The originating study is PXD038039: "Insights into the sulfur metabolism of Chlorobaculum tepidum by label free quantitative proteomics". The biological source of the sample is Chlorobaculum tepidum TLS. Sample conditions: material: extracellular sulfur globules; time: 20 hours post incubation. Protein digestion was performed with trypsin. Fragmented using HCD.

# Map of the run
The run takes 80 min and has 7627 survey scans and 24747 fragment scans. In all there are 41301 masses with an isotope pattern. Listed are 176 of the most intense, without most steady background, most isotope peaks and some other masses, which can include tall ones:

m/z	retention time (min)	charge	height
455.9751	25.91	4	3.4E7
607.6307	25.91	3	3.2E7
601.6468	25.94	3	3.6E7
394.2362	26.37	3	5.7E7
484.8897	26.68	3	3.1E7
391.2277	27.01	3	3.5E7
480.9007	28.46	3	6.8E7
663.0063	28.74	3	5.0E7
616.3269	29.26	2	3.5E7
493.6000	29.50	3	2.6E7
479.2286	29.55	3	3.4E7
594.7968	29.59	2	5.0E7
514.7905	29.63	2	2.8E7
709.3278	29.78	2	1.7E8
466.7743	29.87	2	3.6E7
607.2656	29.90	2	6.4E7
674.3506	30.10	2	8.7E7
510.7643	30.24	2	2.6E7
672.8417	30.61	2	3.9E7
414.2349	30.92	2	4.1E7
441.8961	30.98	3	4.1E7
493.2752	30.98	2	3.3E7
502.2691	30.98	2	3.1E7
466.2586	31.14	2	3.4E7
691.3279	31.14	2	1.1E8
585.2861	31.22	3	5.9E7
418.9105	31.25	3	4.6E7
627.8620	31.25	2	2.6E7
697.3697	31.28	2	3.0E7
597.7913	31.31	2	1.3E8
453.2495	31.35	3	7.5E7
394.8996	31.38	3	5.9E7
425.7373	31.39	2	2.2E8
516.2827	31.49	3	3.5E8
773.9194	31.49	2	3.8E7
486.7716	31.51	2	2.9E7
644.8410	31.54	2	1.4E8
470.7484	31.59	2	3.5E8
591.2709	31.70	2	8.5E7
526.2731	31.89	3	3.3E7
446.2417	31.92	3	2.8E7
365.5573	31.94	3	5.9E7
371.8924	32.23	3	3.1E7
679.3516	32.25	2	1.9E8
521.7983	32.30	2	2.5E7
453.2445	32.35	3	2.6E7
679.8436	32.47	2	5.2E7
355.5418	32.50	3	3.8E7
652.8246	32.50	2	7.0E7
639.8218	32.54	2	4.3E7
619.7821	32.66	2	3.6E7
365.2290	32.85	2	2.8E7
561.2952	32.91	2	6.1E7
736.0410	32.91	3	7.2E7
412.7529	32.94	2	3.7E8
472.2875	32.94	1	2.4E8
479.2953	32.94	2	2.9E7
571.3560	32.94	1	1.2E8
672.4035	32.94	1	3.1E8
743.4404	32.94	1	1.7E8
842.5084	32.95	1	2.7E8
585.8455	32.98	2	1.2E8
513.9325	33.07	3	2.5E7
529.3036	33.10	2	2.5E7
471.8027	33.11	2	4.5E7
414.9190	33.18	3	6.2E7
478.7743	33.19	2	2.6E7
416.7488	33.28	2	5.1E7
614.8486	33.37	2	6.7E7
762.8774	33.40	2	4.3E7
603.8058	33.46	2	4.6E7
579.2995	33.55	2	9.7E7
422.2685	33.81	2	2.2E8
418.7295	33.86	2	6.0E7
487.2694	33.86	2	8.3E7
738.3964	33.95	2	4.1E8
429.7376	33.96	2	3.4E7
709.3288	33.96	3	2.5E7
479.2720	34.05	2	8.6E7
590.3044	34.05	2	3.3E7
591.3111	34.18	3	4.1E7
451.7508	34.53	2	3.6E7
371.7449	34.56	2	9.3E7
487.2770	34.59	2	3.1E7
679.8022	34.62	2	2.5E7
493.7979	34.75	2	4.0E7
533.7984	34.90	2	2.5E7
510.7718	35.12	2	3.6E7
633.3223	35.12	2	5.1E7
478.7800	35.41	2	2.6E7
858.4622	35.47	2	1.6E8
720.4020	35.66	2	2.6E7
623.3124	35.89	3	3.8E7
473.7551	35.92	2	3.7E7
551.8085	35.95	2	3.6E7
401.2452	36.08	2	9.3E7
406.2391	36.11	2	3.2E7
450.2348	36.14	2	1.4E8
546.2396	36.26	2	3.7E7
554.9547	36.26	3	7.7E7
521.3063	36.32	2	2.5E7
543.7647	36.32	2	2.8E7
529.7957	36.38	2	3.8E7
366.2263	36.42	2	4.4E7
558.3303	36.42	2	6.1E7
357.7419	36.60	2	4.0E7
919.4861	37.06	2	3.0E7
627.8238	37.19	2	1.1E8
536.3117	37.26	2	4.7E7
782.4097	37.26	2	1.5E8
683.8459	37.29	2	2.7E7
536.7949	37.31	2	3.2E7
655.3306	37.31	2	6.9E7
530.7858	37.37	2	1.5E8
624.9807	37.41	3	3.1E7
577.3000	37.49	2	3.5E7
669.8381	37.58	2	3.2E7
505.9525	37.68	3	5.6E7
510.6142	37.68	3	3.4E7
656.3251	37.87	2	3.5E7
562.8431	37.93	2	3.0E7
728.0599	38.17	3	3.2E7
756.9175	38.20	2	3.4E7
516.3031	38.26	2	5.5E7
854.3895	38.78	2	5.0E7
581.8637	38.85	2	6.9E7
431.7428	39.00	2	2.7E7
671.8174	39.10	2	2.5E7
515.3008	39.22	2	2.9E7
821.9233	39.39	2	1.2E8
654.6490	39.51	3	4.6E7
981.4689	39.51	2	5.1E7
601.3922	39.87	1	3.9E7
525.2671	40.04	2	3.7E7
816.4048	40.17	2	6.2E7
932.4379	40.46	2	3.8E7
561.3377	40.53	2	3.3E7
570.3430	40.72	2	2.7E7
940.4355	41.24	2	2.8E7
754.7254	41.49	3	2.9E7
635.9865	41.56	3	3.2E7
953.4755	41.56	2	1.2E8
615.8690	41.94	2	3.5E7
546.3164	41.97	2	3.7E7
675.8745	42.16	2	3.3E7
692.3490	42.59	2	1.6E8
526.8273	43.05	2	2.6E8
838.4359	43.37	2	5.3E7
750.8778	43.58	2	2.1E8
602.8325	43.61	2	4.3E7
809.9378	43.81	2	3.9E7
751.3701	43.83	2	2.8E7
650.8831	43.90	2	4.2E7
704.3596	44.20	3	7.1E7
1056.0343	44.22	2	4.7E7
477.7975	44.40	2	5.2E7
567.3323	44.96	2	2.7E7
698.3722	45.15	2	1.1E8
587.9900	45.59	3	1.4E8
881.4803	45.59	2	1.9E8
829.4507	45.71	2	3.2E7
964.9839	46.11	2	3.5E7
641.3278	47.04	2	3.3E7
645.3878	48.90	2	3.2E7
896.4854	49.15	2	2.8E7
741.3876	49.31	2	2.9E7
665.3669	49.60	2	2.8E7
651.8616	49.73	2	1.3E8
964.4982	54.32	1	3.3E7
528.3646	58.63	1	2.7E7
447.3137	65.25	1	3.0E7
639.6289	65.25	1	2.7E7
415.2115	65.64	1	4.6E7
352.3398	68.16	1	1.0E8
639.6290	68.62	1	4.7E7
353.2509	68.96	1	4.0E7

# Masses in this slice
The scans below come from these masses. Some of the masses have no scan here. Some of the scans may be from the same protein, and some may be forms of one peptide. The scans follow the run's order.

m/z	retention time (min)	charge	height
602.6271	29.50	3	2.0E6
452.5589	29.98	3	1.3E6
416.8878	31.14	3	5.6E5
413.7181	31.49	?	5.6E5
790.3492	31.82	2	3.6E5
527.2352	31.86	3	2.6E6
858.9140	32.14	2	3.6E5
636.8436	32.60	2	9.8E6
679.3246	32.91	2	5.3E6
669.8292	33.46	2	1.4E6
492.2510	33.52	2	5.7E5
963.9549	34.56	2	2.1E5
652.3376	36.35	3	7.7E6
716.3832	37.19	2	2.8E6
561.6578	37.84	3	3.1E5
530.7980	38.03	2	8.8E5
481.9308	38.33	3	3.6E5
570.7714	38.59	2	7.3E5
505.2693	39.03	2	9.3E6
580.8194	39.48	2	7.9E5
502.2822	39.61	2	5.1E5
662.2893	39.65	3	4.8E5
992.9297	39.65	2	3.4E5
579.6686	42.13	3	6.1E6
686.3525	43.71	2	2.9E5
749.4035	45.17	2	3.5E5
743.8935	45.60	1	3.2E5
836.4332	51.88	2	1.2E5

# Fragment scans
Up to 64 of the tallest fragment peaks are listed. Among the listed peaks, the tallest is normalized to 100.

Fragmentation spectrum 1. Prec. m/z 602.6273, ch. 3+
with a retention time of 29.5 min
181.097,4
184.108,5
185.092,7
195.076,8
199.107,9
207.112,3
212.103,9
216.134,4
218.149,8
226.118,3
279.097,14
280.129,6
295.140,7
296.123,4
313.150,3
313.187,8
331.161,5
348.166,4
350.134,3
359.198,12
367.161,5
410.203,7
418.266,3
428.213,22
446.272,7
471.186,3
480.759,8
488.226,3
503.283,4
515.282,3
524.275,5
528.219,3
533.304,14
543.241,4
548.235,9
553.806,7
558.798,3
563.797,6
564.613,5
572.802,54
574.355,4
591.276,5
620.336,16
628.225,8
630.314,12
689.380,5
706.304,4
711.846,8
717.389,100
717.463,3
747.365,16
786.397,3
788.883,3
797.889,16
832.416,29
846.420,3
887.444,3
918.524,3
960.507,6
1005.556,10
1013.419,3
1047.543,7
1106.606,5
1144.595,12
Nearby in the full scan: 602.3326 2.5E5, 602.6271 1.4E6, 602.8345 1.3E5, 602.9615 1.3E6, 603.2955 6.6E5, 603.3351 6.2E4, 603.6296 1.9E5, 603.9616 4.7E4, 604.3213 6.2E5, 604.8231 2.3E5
Peak assignments:
446.27	y4
533.30	y5 +S
620.34	y6 +S
717.39	y7 +P
359.20	y7^2
832.42	y8 +D
960.51	y9 +K
480.76	y9^2
1047.54	y10 +S
524.28	y10^2
1144.60	y11 +P
572.80	y11^2
630.31	y12^2 +D
711.85	y13^2 +Y
747.37	y14^2 +A
797.89	y15^2 +T
846.42	y16^2 +P
564.61	y16^3
212.10	b2 +NP
313.15	b3 +T
563.80	y11-H2O^2
788.88	y15-H2O^2
195.08	b2-NH3
295.14	b3-H2O
296.12	b3-NH3
367.16	b4-NH3
184.11	a2
181.10	int PT-H2O
185.09	int PS
199.11	int PT
216.13	int SK
279.10	int YD
313.19	int PSK
331.16	int SKD
350.13	int AYD
428.21	int DPSK
548.24	int PTAYD
Hits:
1. NPTAYDPSKDPSSSLAR (99%)

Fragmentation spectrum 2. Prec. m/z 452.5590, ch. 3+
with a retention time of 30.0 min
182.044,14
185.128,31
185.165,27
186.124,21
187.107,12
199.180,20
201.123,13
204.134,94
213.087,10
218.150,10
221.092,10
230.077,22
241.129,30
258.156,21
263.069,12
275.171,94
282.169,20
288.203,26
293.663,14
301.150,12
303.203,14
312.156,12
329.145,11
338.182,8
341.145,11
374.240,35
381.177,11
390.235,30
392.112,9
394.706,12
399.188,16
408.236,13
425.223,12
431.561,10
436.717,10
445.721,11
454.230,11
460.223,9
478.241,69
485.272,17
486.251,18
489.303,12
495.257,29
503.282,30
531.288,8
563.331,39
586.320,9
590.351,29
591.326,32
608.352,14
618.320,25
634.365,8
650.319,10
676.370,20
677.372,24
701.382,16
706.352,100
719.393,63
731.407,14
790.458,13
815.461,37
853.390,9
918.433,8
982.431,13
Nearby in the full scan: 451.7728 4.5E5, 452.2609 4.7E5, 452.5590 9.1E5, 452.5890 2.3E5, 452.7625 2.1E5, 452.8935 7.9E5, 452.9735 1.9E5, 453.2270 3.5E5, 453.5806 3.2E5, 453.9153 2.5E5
Peak assignments:
204.13	y2 +GK
275.17	y3 +A
374.24	y4 +V
503.28	y5 +E
650.32	y6 +M(ox)
258.16	b2 +TR
478.24	b4 +YG
591.33	b5 +L
706.35	b6 +D
853.39	b7 +M(ox)
982.43	b8 +E
186.12	y2-H2O
187.11	y2-NH3
485.27	y5-H2O
486.25	y5-NH3
586.32	y6-CH4SO
241.13	b2-NH3
918.43	b8-CH4SO
563.33	a5
221.09	int YG
263.07	int DM(ox)
392.11	int DM(ox)E
Hits:
1. TRYGLDM(ox)EVAGK (99%)

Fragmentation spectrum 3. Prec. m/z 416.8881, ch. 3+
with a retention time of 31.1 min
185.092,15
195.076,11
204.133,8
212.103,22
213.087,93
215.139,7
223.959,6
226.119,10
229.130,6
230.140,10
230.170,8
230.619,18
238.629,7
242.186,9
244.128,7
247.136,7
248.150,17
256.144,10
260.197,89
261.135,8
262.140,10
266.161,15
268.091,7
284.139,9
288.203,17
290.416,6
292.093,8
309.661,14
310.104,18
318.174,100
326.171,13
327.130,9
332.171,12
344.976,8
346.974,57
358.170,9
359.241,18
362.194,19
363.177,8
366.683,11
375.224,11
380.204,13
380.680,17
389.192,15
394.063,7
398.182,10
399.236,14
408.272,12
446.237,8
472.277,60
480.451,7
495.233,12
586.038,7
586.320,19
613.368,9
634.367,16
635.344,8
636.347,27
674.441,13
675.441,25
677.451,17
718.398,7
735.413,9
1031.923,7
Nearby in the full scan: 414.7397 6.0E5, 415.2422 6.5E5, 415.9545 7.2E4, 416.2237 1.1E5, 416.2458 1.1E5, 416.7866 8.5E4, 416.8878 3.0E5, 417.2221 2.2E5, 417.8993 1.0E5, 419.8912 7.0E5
Peak assignments:
260.20	y2 +IK
375.22	y3 +D
472.28	y4 +P
586.32	y5 +N
266.16	b2 +HK
380.20	b3 +N
332.17	b5^2 +PW
389.19	b6^2 +N
495.23	b8^2 +PD
242.19	y2-H2O
248.15	b2-H2O
362.19	b3-H2O
363.18	b3-NH3
230.62	b4-NH3^2
380.68	b6-NH3^2
326.17	int PDI
327.13	int NPD
398.18	int NPW
Hits:
1. HKNPWNPDIK (99%)

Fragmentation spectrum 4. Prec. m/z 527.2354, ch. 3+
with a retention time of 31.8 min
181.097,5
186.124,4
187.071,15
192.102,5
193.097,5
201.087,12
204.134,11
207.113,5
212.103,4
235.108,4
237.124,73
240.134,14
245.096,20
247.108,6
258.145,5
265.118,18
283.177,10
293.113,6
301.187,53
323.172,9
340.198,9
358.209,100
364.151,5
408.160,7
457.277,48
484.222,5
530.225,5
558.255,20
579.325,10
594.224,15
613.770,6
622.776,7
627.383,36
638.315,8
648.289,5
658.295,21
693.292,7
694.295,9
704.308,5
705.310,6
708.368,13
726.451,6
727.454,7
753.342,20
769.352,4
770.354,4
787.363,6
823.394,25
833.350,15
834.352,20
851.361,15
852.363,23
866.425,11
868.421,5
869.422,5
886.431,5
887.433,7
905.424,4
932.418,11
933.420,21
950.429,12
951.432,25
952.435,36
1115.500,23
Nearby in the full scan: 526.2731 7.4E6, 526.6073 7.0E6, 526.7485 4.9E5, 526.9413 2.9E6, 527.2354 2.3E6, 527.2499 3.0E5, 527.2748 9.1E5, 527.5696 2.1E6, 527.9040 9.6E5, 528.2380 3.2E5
Peak assignments:
579.33	y4
708.37	y5 +E
823.39	y6 +D
952.44	y7 +E
1115.50	y8 +Y
558.26	y8^2
622.78	y9^2 +E
658.30	y10^2 +A
265.12	b2 +TY
258.15	y2-H2O
613.77	y9-H2O^2
247.11	b2-H2O
237.12	a2
364.15	int YAE
Hits:
1. TYAEYEDEFREK (99%)
Likely interfering peptide: EKPM(ox)YGEVVAVGPGK, charge 3, m/z 526.27; its peaks: y2 204.13, y3 301.19, y4 358.21, y5 457.28, y7 627.38, y8 726.45, b7 851.36, b8 950.43

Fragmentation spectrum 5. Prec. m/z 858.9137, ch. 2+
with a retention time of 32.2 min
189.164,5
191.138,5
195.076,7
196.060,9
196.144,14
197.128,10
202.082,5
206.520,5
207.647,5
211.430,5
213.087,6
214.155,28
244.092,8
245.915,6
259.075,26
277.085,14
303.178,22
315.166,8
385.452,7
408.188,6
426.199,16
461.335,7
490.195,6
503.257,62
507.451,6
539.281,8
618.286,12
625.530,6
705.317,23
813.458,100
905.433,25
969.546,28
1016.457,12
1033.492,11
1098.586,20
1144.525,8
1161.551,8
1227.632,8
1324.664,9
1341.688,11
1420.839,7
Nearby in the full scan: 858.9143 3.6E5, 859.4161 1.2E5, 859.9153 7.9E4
Peak assignments:
813.46	y8
969.55	y10 +GV
1098.59	y11 +E
1227.63	y12 +E
277.09	b2 +EM(ox)
490.20	b4 +VN
213.09	b2-CH4SO
259.08	b2-H2O
426.20	b4-CH4SO
Hits:
1. EM(ox)VNEEGVPANTALAR (90%)
Likely interfering peptide: QISNLQQSISDAEQR, charge 2, m/z 858.93; its peaks: y2 303.18, y4 503.26, y5 618.29, y6 705.32, y8 905.43, y9 1033.49, y10 1161.55

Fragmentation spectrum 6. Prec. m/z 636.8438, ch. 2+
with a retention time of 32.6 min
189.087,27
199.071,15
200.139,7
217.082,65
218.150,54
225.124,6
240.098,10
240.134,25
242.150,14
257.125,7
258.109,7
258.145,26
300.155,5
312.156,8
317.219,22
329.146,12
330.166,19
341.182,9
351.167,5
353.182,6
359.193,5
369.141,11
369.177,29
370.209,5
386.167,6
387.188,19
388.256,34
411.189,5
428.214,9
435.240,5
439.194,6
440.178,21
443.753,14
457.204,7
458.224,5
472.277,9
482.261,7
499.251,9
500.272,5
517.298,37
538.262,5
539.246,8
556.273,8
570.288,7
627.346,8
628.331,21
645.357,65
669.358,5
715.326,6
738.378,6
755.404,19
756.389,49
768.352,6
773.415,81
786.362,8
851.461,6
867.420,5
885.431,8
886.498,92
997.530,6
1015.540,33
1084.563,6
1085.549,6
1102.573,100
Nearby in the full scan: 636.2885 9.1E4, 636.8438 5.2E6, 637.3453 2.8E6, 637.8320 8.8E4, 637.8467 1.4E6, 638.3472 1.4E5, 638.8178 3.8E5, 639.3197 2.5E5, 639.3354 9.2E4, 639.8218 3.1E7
Peak assignments:
218.15	y2 +AK
317.22	y3 +V
388.26	y4 +A
517.30	y5 +E
645.36	y6 +Q
773.42	y7 +Q
886.50	y8 +L
443.75	y8^2
1015.54	y9 +E
1102.57	y10 +S
258.15	b3 +GIS
387.19	b4 +E
500.27	b5 +L
628.33	b6 +Q
756.39	b7 +Q
885.43	b8 +E
200.14	y2-H2O
627.35	y6-H2O
755.40	y7-H2O
435.24	y8-NH3^2
997.53	y9-H2O
1084.56	y10-H2O
1085.55	y10-NH3
240.13	b3-H2O
369.18	b4-H2O
482.26	b5-H2O
738.38	b7-H2O
867.42	b8-H2O
359.19	a4
472.28	a5
189.09	int SE-CO
199.07	int SE-H2O
217.08	int SE
240.10	int QE-H2O
242.15	int LQ
257.13	int QQ
258.11	int QE
300.16	int EAV
312.16	int ISE-H2O
329.15	int QEA
330.17	int ISE
370.21	int LQQ
386.17	int QQE
428.21	int QEAV
457.20	int QQEA
458.22	int SELQ
499.25	int ELQQ
Hits:
1. GISELQQEAVAK (99%)

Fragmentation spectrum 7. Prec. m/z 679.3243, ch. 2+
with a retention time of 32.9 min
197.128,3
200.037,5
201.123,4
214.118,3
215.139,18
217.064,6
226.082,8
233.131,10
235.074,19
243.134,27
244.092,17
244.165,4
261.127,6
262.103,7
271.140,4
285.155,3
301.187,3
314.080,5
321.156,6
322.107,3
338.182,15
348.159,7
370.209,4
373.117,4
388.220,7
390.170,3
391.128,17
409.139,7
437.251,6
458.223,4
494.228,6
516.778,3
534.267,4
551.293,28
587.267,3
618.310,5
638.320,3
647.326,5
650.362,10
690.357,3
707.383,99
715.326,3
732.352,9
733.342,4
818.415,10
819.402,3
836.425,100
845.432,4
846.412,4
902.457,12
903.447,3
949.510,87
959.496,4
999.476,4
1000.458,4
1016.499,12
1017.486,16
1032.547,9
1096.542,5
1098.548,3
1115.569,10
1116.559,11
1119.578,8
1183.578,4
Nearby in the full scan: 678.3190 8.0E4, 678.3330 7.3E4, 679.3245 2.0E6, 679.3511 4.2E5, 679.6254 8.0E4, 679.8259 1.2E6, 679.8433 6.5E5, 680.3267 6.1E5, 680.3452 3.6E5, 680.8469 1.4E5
Peak assignments:
338.18	y2 +YR
437.25	y3 +V
551.29	y4 +N
650.36	y5 +V
707.38	y6 +G
836.43	y7 +E
949.51	y8 +L
1096.54	y9 +M(ox)
1183.58	y10 +S
262.10	b3 +SSS
409.14	b4 +M(ox)
321.16	y2-NH3
534.27	y4-NH3
690.36	y6-NH3
818.42	y7-H2O
819.40	y7-NH3
1032.55	y9-CH4SO
1119.58	y10-CH4SO
244.09	b3-H2O
391.13	b4-H2O
458.22	b5-CH4SO
587.27	b6-CH4SO
647.33	prec-CH4SO^2
214.12	int VN
217.06	int SM(ox)-H2O
233.13	int M(ox)L-CO
235.07	int SM(ox)
261.13	int M(ox)L
271.14	int GVN
322.11	int SSM(ox)
348.16	int SM(ox)L
370.21	int GVNV
390.17	int M(ox)LE
Hits:
1. SSSM(ox)LEGVNVYR (99%)
Likely interfering peptide: IEVNGLNTESGPK, charge 2, m/z 679.35; its peaks: b2 243.13, y2 244.17, y3 301.19, y4 388.22, y6 618.31, y7 732.35, y8 845.43, y9 902.46, y10 1016.50, y11 1115.57

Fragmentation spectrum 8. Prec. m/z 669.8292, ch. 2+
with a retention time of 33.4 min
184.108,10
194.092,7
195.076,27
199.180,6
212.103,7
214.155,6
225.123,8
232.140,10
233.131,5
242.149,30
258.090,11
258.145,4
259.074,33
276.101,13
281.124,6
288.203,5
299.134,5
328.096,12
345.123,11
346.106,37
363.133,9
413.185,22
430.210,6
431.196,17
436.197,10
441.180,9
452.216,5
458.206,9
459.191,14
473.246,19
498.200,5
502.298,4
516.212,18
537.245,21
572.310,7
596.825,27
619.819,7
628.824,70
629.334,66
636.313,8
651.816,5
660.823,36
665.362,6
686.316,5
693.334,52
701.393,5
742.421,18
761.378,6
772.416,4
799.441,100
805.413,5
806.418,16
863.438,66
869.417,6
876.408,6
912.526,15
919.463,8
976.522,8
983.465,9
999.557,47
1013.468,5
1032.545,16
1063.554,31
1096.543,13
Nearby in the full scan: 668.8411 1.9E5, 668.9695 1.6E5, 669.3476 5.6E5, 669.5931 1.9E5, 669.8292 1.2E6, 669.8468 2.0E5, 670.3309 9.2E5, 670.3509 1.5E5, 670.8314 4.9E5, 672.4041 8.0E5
Peak assignments:
232.14	y2 +GR
436.20	y4 +GM(ox)
537.25	y5 +T
636.31	y6 +V
693.33	y7 +G
806.42	y8 +L
863.44	y9 +G
976.52	y10 +I
1063.55	y11 +S
276.10	b2 +QM(ox)
363.13	b3 +S
473.25	y5-CH4SO
629.33	y7-CH4SO
742.42	y8-CH4SO
799.44	y9-CH4SO
912.53	y10-CH4SO
999.56	y11-CH4SO
212.10	b2-CH4SO
258.09	b2-H2O
259.07	b2-NH3
299.13	b3-CH4SO
345.12	b3-H2O
346.11	b3-NH3
458.21	b4-H2O
459.19	b4-NH3
516.21	b5-NH3
686.32	b7-NH3
660.82	prec-H2O^2
258.15	int SIG
Hits:
1. QM(ox)SIGLGVTGM(ox)GR (99%)
Likely interfering peptide: IQLNGM(ox)YNQIK, charge 2, m/z 669.35; its peaks: b2 242.15, y4 502.30, y5 665.36, y7 869.42, y8 983.47, y9 1096.54

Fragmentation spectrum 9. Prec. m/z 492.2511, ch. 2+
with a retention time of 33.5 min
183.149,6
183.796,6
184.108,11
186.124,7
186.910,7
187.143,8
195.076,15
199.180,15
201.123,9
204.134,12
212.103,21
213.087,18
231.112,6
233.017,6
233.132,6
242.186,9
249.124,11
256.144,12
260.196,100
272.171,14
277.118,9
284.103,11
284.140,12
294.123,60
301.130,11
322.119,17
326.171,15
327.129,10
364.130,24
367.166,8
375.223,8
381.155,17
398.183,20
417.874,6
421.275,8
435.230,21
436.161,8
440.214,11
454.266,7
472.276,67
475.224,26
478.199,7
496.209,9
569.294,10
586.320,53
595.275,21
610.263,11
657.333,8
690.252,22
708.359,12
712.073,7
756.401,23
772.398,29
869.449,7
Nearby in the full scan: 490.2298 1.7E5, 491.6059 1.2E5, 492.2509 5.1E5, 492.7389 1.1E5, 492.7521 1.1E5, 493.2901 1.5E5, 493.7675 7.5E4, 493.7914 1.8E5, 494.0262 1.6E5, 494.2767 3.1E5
Compared with scan 3, the neutral mass is about 265.15 Da lighter. Shared peaks include that scan's y2, y3, y4 and y5.
Peak assignments:
260.20	y2 +IK
375.22	y3 +D
472.28	y4 +P
586.32	y5 +N
772.40	y6 +W
869.45	y7 +P
435.23	y7^2
212.10	b2 +NP
398.18	b3 +W
242.19	y2-H2O
454.27	y4-H2O
569.29	y5-NH3
195.08	b2-NH3
381.16	b3-NH3
184.11	a2
213.09	int PD
256.14	int PW-CO
284.14	int PW
301.13	int WN
326.17	int PDI
327.13	int NPD
440.21	int NPDI
610.26	int PWNPD
Hits:
1. NPWNPDIK (99%)

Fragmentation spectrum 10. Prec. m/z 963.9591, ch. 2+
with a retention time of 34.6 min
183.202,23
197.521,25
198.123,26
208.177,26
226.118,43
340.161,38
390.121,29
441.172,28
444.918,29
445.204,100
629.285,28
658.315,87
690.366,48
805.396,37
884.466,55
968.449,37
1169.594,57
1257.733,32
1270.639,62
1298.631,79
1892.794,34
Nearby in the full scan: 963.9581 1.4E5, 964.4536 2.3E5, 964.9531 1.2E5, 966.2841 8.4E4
Peak assignments:
445.20	y4
629.29	y6 +PS
658.32	b6
1169.59	b11
1298.63	b12 +E
1270.64	a12
198.12	int PQ-CO
226.12	int PQ
340.16	int PQN
Hits:
1. RLESGDLGNLNEPSPQNS (60%)

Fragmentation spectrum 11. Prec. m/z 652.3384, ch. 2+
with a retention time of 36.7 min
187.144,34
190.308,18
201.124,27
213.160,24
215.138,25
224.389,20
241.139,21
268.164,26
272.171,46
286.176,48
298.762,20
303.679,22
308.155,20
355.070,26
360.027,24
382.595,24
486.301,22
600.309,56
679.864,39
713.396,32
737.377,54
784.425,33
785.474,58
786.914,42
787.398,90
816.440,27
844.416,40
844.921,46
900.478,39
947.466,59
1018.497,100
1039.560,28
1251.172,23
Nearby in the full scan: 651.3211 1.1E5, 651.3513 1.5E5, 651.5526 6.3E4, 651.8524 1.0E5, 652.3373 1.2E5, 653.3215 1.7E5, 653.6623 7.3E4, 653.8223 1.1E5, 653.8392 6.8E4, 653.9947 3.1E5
Peak assignments: none
Hits: none found

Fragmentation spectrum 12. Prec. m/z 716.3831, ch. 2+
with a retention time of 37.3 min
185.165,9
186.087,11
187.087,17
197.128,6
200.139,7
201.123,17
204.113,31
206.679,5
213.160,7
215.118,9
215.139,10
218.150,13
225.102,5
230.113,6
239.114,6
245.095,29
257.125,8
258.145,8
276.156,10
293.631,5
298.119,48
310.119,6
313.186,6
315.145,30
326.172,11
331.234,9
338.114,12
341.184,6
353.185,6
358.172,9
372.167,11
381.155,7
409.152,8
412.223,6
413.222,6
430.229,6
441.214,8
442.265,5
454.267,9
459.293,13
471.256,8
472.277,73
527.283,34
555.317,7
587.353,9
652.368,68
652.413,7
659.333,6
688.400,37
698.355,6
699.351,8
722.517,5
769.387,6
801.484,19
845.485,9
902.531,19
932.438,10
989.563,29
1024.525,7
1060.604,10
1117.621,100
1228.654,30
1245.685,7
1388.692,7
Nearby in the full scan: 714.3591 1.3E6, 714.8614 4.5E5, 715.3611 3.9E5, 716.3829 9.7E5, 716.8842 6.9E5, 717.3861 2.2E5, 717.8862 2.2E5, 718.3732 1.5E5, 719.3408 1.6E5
Peak assignments:
218.15	y2 +AK
331.23	y3 +L
459.29	y4 +Q
587.35	y5 +Q
688.40	y6 +T
801.48	y7 +I
902.53	y8 +T
989.56	y9 +S
1060.60	y10 +A
1117.62	y11 +G
1245.69	y12 +Q
315.15	b2 +WQ
372.17	b3 +G
200.14	y2-H2O
201.12	y2-NH3
442.27	y4-NH3
1228.65	y12-NH3
298.12	b2-NH3
186.09	int QG
197.13	int TI-H2O
215.14	int TI
230.11	int TQ
257.13	int QQ
313.19	int QLA
358.17	int TQQ
471.26	int ITQQ
Hits:
1. WQGASTITQQLAK (99%)

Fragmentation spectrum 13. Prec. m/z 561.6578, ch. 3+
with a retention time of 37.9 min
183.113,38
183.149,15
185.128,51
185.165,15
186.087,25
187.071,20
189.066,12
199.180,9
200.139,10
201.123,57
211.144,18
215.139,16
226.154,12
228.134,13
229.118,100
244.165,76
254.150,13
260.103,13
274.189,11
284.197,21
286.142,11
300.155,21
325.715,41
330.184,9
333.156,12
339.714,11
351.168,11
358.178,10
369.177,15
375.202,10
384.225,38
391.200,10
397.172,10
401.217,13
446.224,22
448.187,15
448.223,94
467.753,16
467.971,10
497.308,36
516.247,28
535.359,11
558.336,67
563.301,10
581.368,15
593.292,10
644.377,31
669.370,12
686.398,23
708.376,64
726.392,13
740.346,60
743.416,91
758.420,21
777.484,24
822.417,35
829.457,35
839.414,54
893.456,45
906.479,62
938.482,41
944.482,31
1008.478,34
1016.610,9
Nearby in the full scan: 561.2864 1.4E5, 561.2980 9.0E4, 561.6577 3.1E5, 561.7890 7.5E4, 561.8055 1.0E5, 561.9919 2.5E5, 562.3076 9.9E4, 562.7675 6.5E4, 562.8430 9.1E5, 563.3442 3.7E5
Peak assignments:
274.19	y2 +VR
558.34	y5 +GLN
686.40	y6 +Q
743.42	y7 +G
906.48	y8 +Y
581.37	b5
339.71	b6^2 +P
777.48	b7 +V
669.37	y6-NH3
726.39	y7-NH3
215.14	a2
Hits:
1. LEKPLPVYGQGLNVR (99%)

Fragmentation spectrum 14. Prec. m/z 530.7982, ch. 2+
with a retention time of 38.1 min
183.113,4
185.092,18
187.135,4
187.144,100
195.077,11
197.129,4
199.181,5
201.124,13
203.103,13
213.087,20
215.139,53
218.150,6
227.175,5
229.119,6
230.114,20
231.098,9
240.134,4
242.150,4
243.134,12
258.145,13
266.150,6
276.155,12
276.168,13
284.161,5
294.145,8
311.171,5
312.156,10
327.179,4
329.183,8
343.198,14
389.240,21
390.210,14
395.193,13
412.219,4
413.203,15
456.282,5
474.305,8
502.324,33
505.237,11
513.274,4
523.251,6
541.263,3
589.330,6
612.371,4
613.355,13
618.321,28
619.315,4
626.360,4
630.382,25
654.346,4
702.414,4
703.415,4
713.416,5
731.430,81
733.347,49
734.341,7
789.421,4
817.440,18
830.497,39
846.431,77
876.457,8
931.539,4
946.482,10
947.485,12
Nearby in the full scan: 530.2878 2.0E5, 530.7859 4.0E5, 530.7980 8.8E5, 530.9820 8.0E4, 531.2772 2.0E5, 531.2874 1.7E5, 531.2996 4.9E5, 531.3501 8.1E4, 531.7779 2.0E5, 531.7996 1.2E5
Peak assignments:
276.16	y2 +EK
389.24	y3 +L
502.32	y4 +L
630.38	y5 +Q
731.43	y6 +T
830.50	y7 +V
931.54	y8 +T
231.10	b2 +ET
258.15	y2-H2O
612.37	y5-H2O
613.36	y5-NH3
713.42	y6-H2O
213.09	b2-H2O
312.16	b3-H2O
413.20	b4-H2O
541.26	b5-H2O
654.35	b6-H2O
203.10	a2
311.17	int VTQ-H2O
329.18	int VTQ
343.20	int TQL
456.28	int TQLL
Hits:
1. ETVTQLLEK (99%)
Likely interfering peptide: IEDLDLSVR, charge 2, m/z 530.29; its peaks: b2 243.13, y4 474.31, y5 589.33, y6 702.41, y7 817.44, y8 946.48

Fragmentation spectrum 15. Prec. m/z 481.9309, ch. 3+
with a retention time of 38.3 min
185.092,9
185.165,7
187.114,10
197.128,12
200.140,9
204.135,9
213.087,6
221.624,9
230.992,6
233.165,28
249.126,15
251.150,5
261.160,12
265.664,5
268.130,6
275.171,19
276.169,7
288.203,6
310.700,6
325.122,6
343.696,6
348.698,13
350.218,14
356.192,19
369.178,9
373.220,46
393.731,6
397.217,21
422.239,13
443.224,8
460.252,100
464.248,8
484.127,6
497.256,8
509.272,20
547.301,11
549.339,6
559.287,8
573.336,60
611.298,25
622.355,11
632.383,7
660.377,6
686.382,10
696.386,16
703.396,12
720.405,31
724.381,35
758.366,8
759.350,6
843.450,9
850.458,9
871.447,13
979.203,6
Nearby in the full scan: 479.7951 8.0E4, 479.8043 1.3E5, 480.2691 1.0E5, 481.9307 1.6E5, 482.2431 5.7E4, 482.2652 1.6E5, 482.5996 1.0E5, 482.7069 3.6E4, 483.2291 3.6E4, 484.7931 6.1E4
Peak assignments:
276.17	y2 +TR
373.22	y3 +P
187.11	y3^2
460.25	y4 +S
573.34	y5 +L
720.41	y6 +F
350.22	b3 +LVH
497.26	b4 +M(ox)
611.30	b6 +GG
724.38	b7 +I
871.45	b8 +F
356.19	y3-NH3
443.22	y4-NH3
221.62	y4-H2O^2
547.30	b6-CH4SO
185.17	a2
696.39	a7
843.45	a8
185.09	int SP
233.17	int IF-CO
261.16	int IF
Hits:
1. LVHM(ox)GGIFLSPTR (99%)

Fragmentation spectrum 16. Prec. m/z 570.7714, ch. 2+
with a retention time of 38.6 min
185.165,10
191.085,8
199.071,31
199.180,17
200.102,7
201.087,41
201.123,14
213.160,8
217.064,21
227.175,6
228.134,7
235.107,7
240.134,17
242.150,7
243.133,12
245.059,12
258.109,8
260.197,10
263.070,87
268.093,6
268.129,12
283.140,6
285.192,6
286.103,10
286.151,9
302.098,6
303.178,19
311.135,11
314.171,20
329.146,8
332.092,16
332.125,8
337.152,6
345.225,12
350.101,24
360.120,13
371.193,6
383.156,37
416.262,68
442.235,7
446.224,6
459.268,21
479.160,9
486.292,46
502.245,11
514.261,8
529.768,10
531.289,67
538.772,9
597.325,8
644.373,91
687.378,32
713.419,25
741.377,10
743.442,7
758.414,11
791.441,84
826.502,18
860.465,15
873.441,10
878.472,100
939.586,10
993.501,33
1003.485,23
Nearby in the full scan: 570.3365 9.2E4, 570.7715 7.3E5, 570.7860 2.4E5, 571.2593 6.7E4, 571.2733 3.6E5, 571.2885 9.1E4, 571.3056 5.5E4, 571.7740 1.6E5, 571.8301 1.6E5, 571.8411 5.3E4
Peak assignments:
303.18	y2 +QR
416.26	y3 +I
531.29	y4 +D
644.37	y5 +L
791.44	y6 +F
878.47	y7 +S
993.50	y8 +D
263.07	b2 +M(ox)D
350.10	b3 +S
286.15	y2-NH3
514.26	y4-NH3
860.47	y7-H2O
199.07	b2-CH4SO
245.06	b2-H2O
286.10	b3-CH4SO
332.09	b3-H2O
479.16	b4-H2O
538.77	prec-CH4SO^2
235.11	int SF
242.15	int IQ
Hits:
1. M(ox)DSFLDIQR (99%)

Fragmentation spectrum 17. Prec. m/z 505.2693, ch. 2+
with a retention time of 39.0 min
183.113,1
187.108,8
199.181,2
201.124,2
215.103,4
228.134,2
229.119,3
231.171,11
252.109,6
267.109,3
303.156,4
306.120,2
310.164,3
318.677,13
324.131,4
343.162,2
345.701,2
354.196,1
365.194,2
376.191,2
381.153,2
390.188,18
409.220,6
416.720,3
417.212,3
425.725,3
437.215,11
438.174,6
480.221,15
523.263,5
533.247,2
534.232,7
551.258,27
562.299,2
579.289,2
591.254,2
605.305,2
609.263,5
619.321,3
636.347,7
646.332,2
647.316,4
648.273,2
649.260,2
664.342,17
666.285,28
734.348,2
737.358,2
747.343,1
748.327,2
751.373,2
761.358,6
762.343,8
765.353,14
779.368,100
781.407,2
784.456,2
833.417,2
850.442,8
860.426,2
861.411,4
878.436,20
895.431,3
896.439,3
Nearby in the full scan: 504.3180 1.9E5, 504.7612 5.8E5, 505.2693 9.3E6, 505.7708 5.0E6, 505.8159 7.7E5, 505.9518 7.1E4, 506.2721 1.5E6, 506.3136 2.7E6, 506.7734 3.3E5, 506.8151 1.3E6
Peak assignments:
896.44	y7
765.35	y6-H2O
878.44	y7-H2O
199.18	a2
Hits:
1. LIEYTQSR (35%)

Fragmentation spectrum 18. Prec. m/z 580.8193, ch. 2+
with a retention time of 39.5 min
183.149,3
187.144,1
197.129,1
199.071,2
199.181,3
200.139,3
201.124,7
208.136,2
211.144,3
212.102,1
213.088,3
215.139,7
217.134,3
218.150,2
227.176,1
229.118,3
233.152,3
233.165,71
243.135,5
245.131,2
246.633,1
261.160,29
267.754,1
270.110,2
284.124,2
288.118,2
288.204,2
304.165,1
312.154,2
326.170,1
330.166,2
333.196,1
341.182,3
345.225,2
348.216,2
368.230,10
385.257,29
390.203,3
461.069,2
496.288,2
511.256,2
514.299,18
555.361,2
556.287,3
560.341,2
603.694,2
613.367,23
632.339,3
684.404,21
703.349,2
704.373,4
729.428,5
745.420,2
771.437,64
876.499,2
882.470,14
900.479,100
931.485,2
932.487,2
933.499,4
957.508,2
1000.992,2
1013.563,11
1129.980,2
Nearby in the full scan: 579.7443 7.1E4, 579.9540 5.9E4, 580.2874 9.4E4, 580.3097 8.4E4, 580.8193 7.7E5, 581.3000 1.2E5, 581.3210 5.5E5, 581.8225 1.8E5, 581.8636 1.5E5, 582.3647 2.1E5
Peak assignments:
288.20	y2 +LR
385.26	y3 +P
514.30	y4 +E
613.37	y5 +V
684.40	y6 +A
771.44	y7 +S
900.48	y8 +E
1013.56	y9 +L
261.16	b2 +FL
390.20	b3 +E
368.23	y3-NH3
496.29	y4-H2O
882.47	y8-H2O
233.17	a2
183.15	int PL-CO
201.12	int VE-CO
211.14	int PL
215.14	int LE-CO
229.12	int VE
243.14	int LE
270.11	int ESA-H2O
288.12	int ESA
312.15	int LES-H2O
326.17	int VEP
330.17	int LES
Hits:
1. FLESAVEPLR (99%)

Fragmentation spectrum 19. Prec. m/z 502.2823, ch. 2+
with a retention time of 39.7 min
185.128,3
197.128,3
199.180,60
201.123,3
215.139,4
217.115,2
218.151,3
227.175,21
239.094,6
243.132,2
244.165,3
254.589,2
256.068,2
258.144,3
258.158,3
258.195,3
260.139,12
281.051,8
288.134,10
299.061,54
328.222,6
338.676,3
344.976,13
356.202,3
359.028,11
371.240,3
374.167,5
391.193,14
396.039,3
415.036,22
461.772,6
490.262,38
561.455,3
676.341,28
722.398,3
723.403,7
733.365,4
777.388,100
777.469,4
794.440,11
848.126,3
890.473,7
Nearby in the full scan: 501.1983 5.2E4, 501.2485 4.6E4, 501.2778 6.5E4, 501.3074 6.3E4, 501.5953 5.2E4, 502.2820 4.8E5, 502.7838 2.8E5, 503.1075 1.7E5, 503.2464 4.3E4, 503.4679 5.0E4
Peak assignments:
391.19	y3 +TDR
490.26	y4 +V
676.34	y5 +W
338.68	y5^2
777.39	y6 +T
890.47	y7 +I
227.18	b2 +LI
328.22	b3 +T
374.17	y3-NH3
199.18	a2
197.13	int IT-H2O
201.12	int VT
215.14	int IT
260.14	int TW-CO
288.13	int TW
Hits:
1. LITWVTDR (99%)

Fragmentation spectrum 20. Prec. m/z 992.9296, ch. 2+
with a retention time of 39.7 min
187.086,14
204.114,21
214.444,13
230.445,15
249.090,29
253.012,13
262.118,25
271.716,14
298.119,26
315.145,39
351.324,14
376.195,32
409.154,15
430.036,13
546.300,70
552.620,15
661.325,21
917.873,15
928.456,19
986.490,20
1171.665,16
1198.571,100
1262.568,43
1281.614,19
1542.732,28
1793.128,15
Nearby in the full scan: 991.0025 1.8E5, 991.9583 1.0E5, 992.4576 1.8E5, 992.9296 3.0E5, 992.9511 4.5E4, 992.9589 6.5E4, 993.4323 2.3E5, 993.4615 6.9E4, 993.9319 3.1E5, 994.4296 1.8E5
Peak assignments:
376.20	y3 +SNR
546.30	y5 +AV
661.33	y6 +D
1262.57	y11
315.15	b2 +WQ
986.49	y9-CH4SO
1198.57	y11-CH4SO
298.12	b2-NH3
409.15	int FNM(ox)
Hits:
1. WQFNM(ox)PDEM(ox)LDAVSNR (90%)

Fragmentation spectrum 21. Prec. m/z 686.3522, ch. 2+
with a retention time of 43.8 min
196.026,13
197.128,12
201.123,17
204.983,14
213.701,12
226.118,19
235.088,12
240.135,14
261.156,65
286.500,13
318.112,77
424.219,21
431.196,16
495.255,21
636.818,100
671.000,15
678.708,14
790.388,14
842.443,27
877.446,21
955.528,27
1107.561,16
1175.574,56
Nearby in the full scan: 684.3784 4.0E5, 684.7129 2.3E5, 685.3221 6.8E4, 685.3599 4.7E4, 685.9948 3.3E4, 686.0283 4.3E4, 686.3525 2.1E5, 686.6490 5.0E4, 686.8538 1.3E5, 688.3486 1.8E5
Peak assignments:
261.16	y2 +NK
424.22	y3 +Y
495.26	y4 +A
842.44	y7 +SFL
955.53	y8 +L
1175.57	y10 +GM(diox)
636.82	y11^2 +P
197.13	b2 +VP
877.45	b8
201.12	int LS
318.11	int PGM(diox)
431.20	int PGM(diox)L
Hits:
1. VPGM(diox)LSFLAYNK (85%)

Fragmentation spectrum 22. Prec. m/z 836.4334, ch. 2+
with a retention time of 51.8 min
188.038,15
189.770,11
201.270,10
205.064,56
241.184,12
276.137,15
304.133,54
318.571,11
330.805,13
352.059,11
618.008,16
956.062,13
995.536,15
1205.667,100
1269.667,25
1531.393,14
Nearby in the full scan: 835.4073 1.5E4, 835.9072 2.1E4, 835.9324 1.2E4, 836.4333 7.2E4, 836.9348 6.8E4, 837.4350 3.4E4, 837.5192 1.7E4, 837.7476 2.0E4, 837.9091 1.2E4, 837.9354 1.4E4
Peak assignments:
1269.67	y10
205.06	b2 +GM(ox)
304.13	b3 +V
995.54	y8-CH4SO
1205.67	y10-CH4SO
276.14	a3
Hits:
1. GM(ox)VVPITM(ox)LFQFTR (60%)

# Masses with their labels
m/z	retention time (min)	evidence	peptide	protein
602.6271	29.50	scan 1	NPTAYDPSKDPSSSLAR	ponA
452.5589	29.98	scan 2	TRYGLDM(ox)EVAGK	ponA
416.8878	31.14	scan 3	HKNPWNPDIK	dsrM
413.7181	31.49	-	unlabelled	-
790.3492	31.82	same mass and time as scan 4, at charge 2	TYAEYEDEFREK	dsrM
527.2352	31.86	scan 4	TYAEYEDEFREK	dsrM
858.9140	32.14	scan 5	EM(ox)VNEEGVPANTALAR	ponA
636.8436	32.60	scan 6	GISELQQEAVAK	cydA
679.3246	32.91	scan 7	SSSM(ox)LEGVNVYR	ponA
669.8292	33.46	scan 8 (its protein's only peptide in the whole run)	QM(ox)SIGLGVTGM(ox)GR	Polysulfide reductase, subunit C, putative (Q8KAC3) (rests on one peptide)
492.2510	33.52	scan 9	NPWNPDIK	dsrM
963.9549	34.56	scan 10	RLESGDLGNLNEPSPQNS (uncertain)	rnc, if the peptide is right
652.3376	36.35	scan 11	unlabelled	-
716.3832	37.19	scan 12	WQGASTITQQLAK	ponA
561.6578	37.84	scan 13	LEKPLPVYGQGLNVR	rfbB
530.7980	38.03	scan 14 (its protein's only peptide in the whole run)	ETVTQLLEK	Uncharacterized protein (Q8KBS2) (rests on one peptide)
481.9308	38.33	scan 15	LVHM(ox)GGIFLSPTR	dsrM
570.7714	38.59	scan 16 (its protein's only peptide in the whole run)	M(ox)DSFLDIQR	Hydrolase, alpha/beta hydrolase fold family (Q8KDU7) (rests on one peptide)
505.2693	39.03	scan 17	LIEYTQSR (only a guess)	rnc, if the peptide is right
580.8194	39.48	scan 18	FLESAVEPLR	DUF3109 family protein (Q8KD60)
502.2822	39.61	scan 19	LITWVTDR	rfbB
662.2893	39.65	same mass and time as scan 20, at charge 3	WQFNM(ox)PDEM(ox)LDAVSNR	Transcriptional regulator, ArsR family (Q8KEP0)
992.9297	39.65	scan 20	WQFNM(ox)PDEM(ox)LDAVSNR	Transcriptional regulator, ArsR family (Q8KEP0)
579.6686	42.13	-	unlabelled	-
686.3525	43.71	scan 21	VPGM(diox)LSFLAYNK	cydA
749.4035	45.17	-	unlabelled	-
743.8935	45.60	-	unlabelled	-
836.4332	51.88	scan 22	GM(ox)VVPITM(ox)LFQFTR (uncertain)	Major facilitator family transporter (Q4W539), if the peptide is right

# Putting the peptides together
- Scans 1, 2, 5, 7 and 12: 5 peptides of Penicillin-binding protein 1 (ponA, Q8KFZ4). These scans cover residues 115-127, 205-221, 274-285, 340-355 and 591-602 of its 763 residues.
- Scans 3, 4, 9 and 15: 4 peptides of DsrM protein (dsrM, Q8KAB9). These scans cover residues 274-286, 297-306 and 309-320 of its 331 residues.
- Scans 6 and 21: 2 peptides of Cytochrome d ubiquinol oxidase, subunit I (cydA, Q8KBG9). These scans cover residues 287-298 and 305-316 of its 451 residues.
- Scans 13 and 19: 2 peptides of dTDP-glucose 4,6-dehydratase (rfbB, Q8KFL8). These scans cover residues 205-219 and 279-286 of its 349 residues.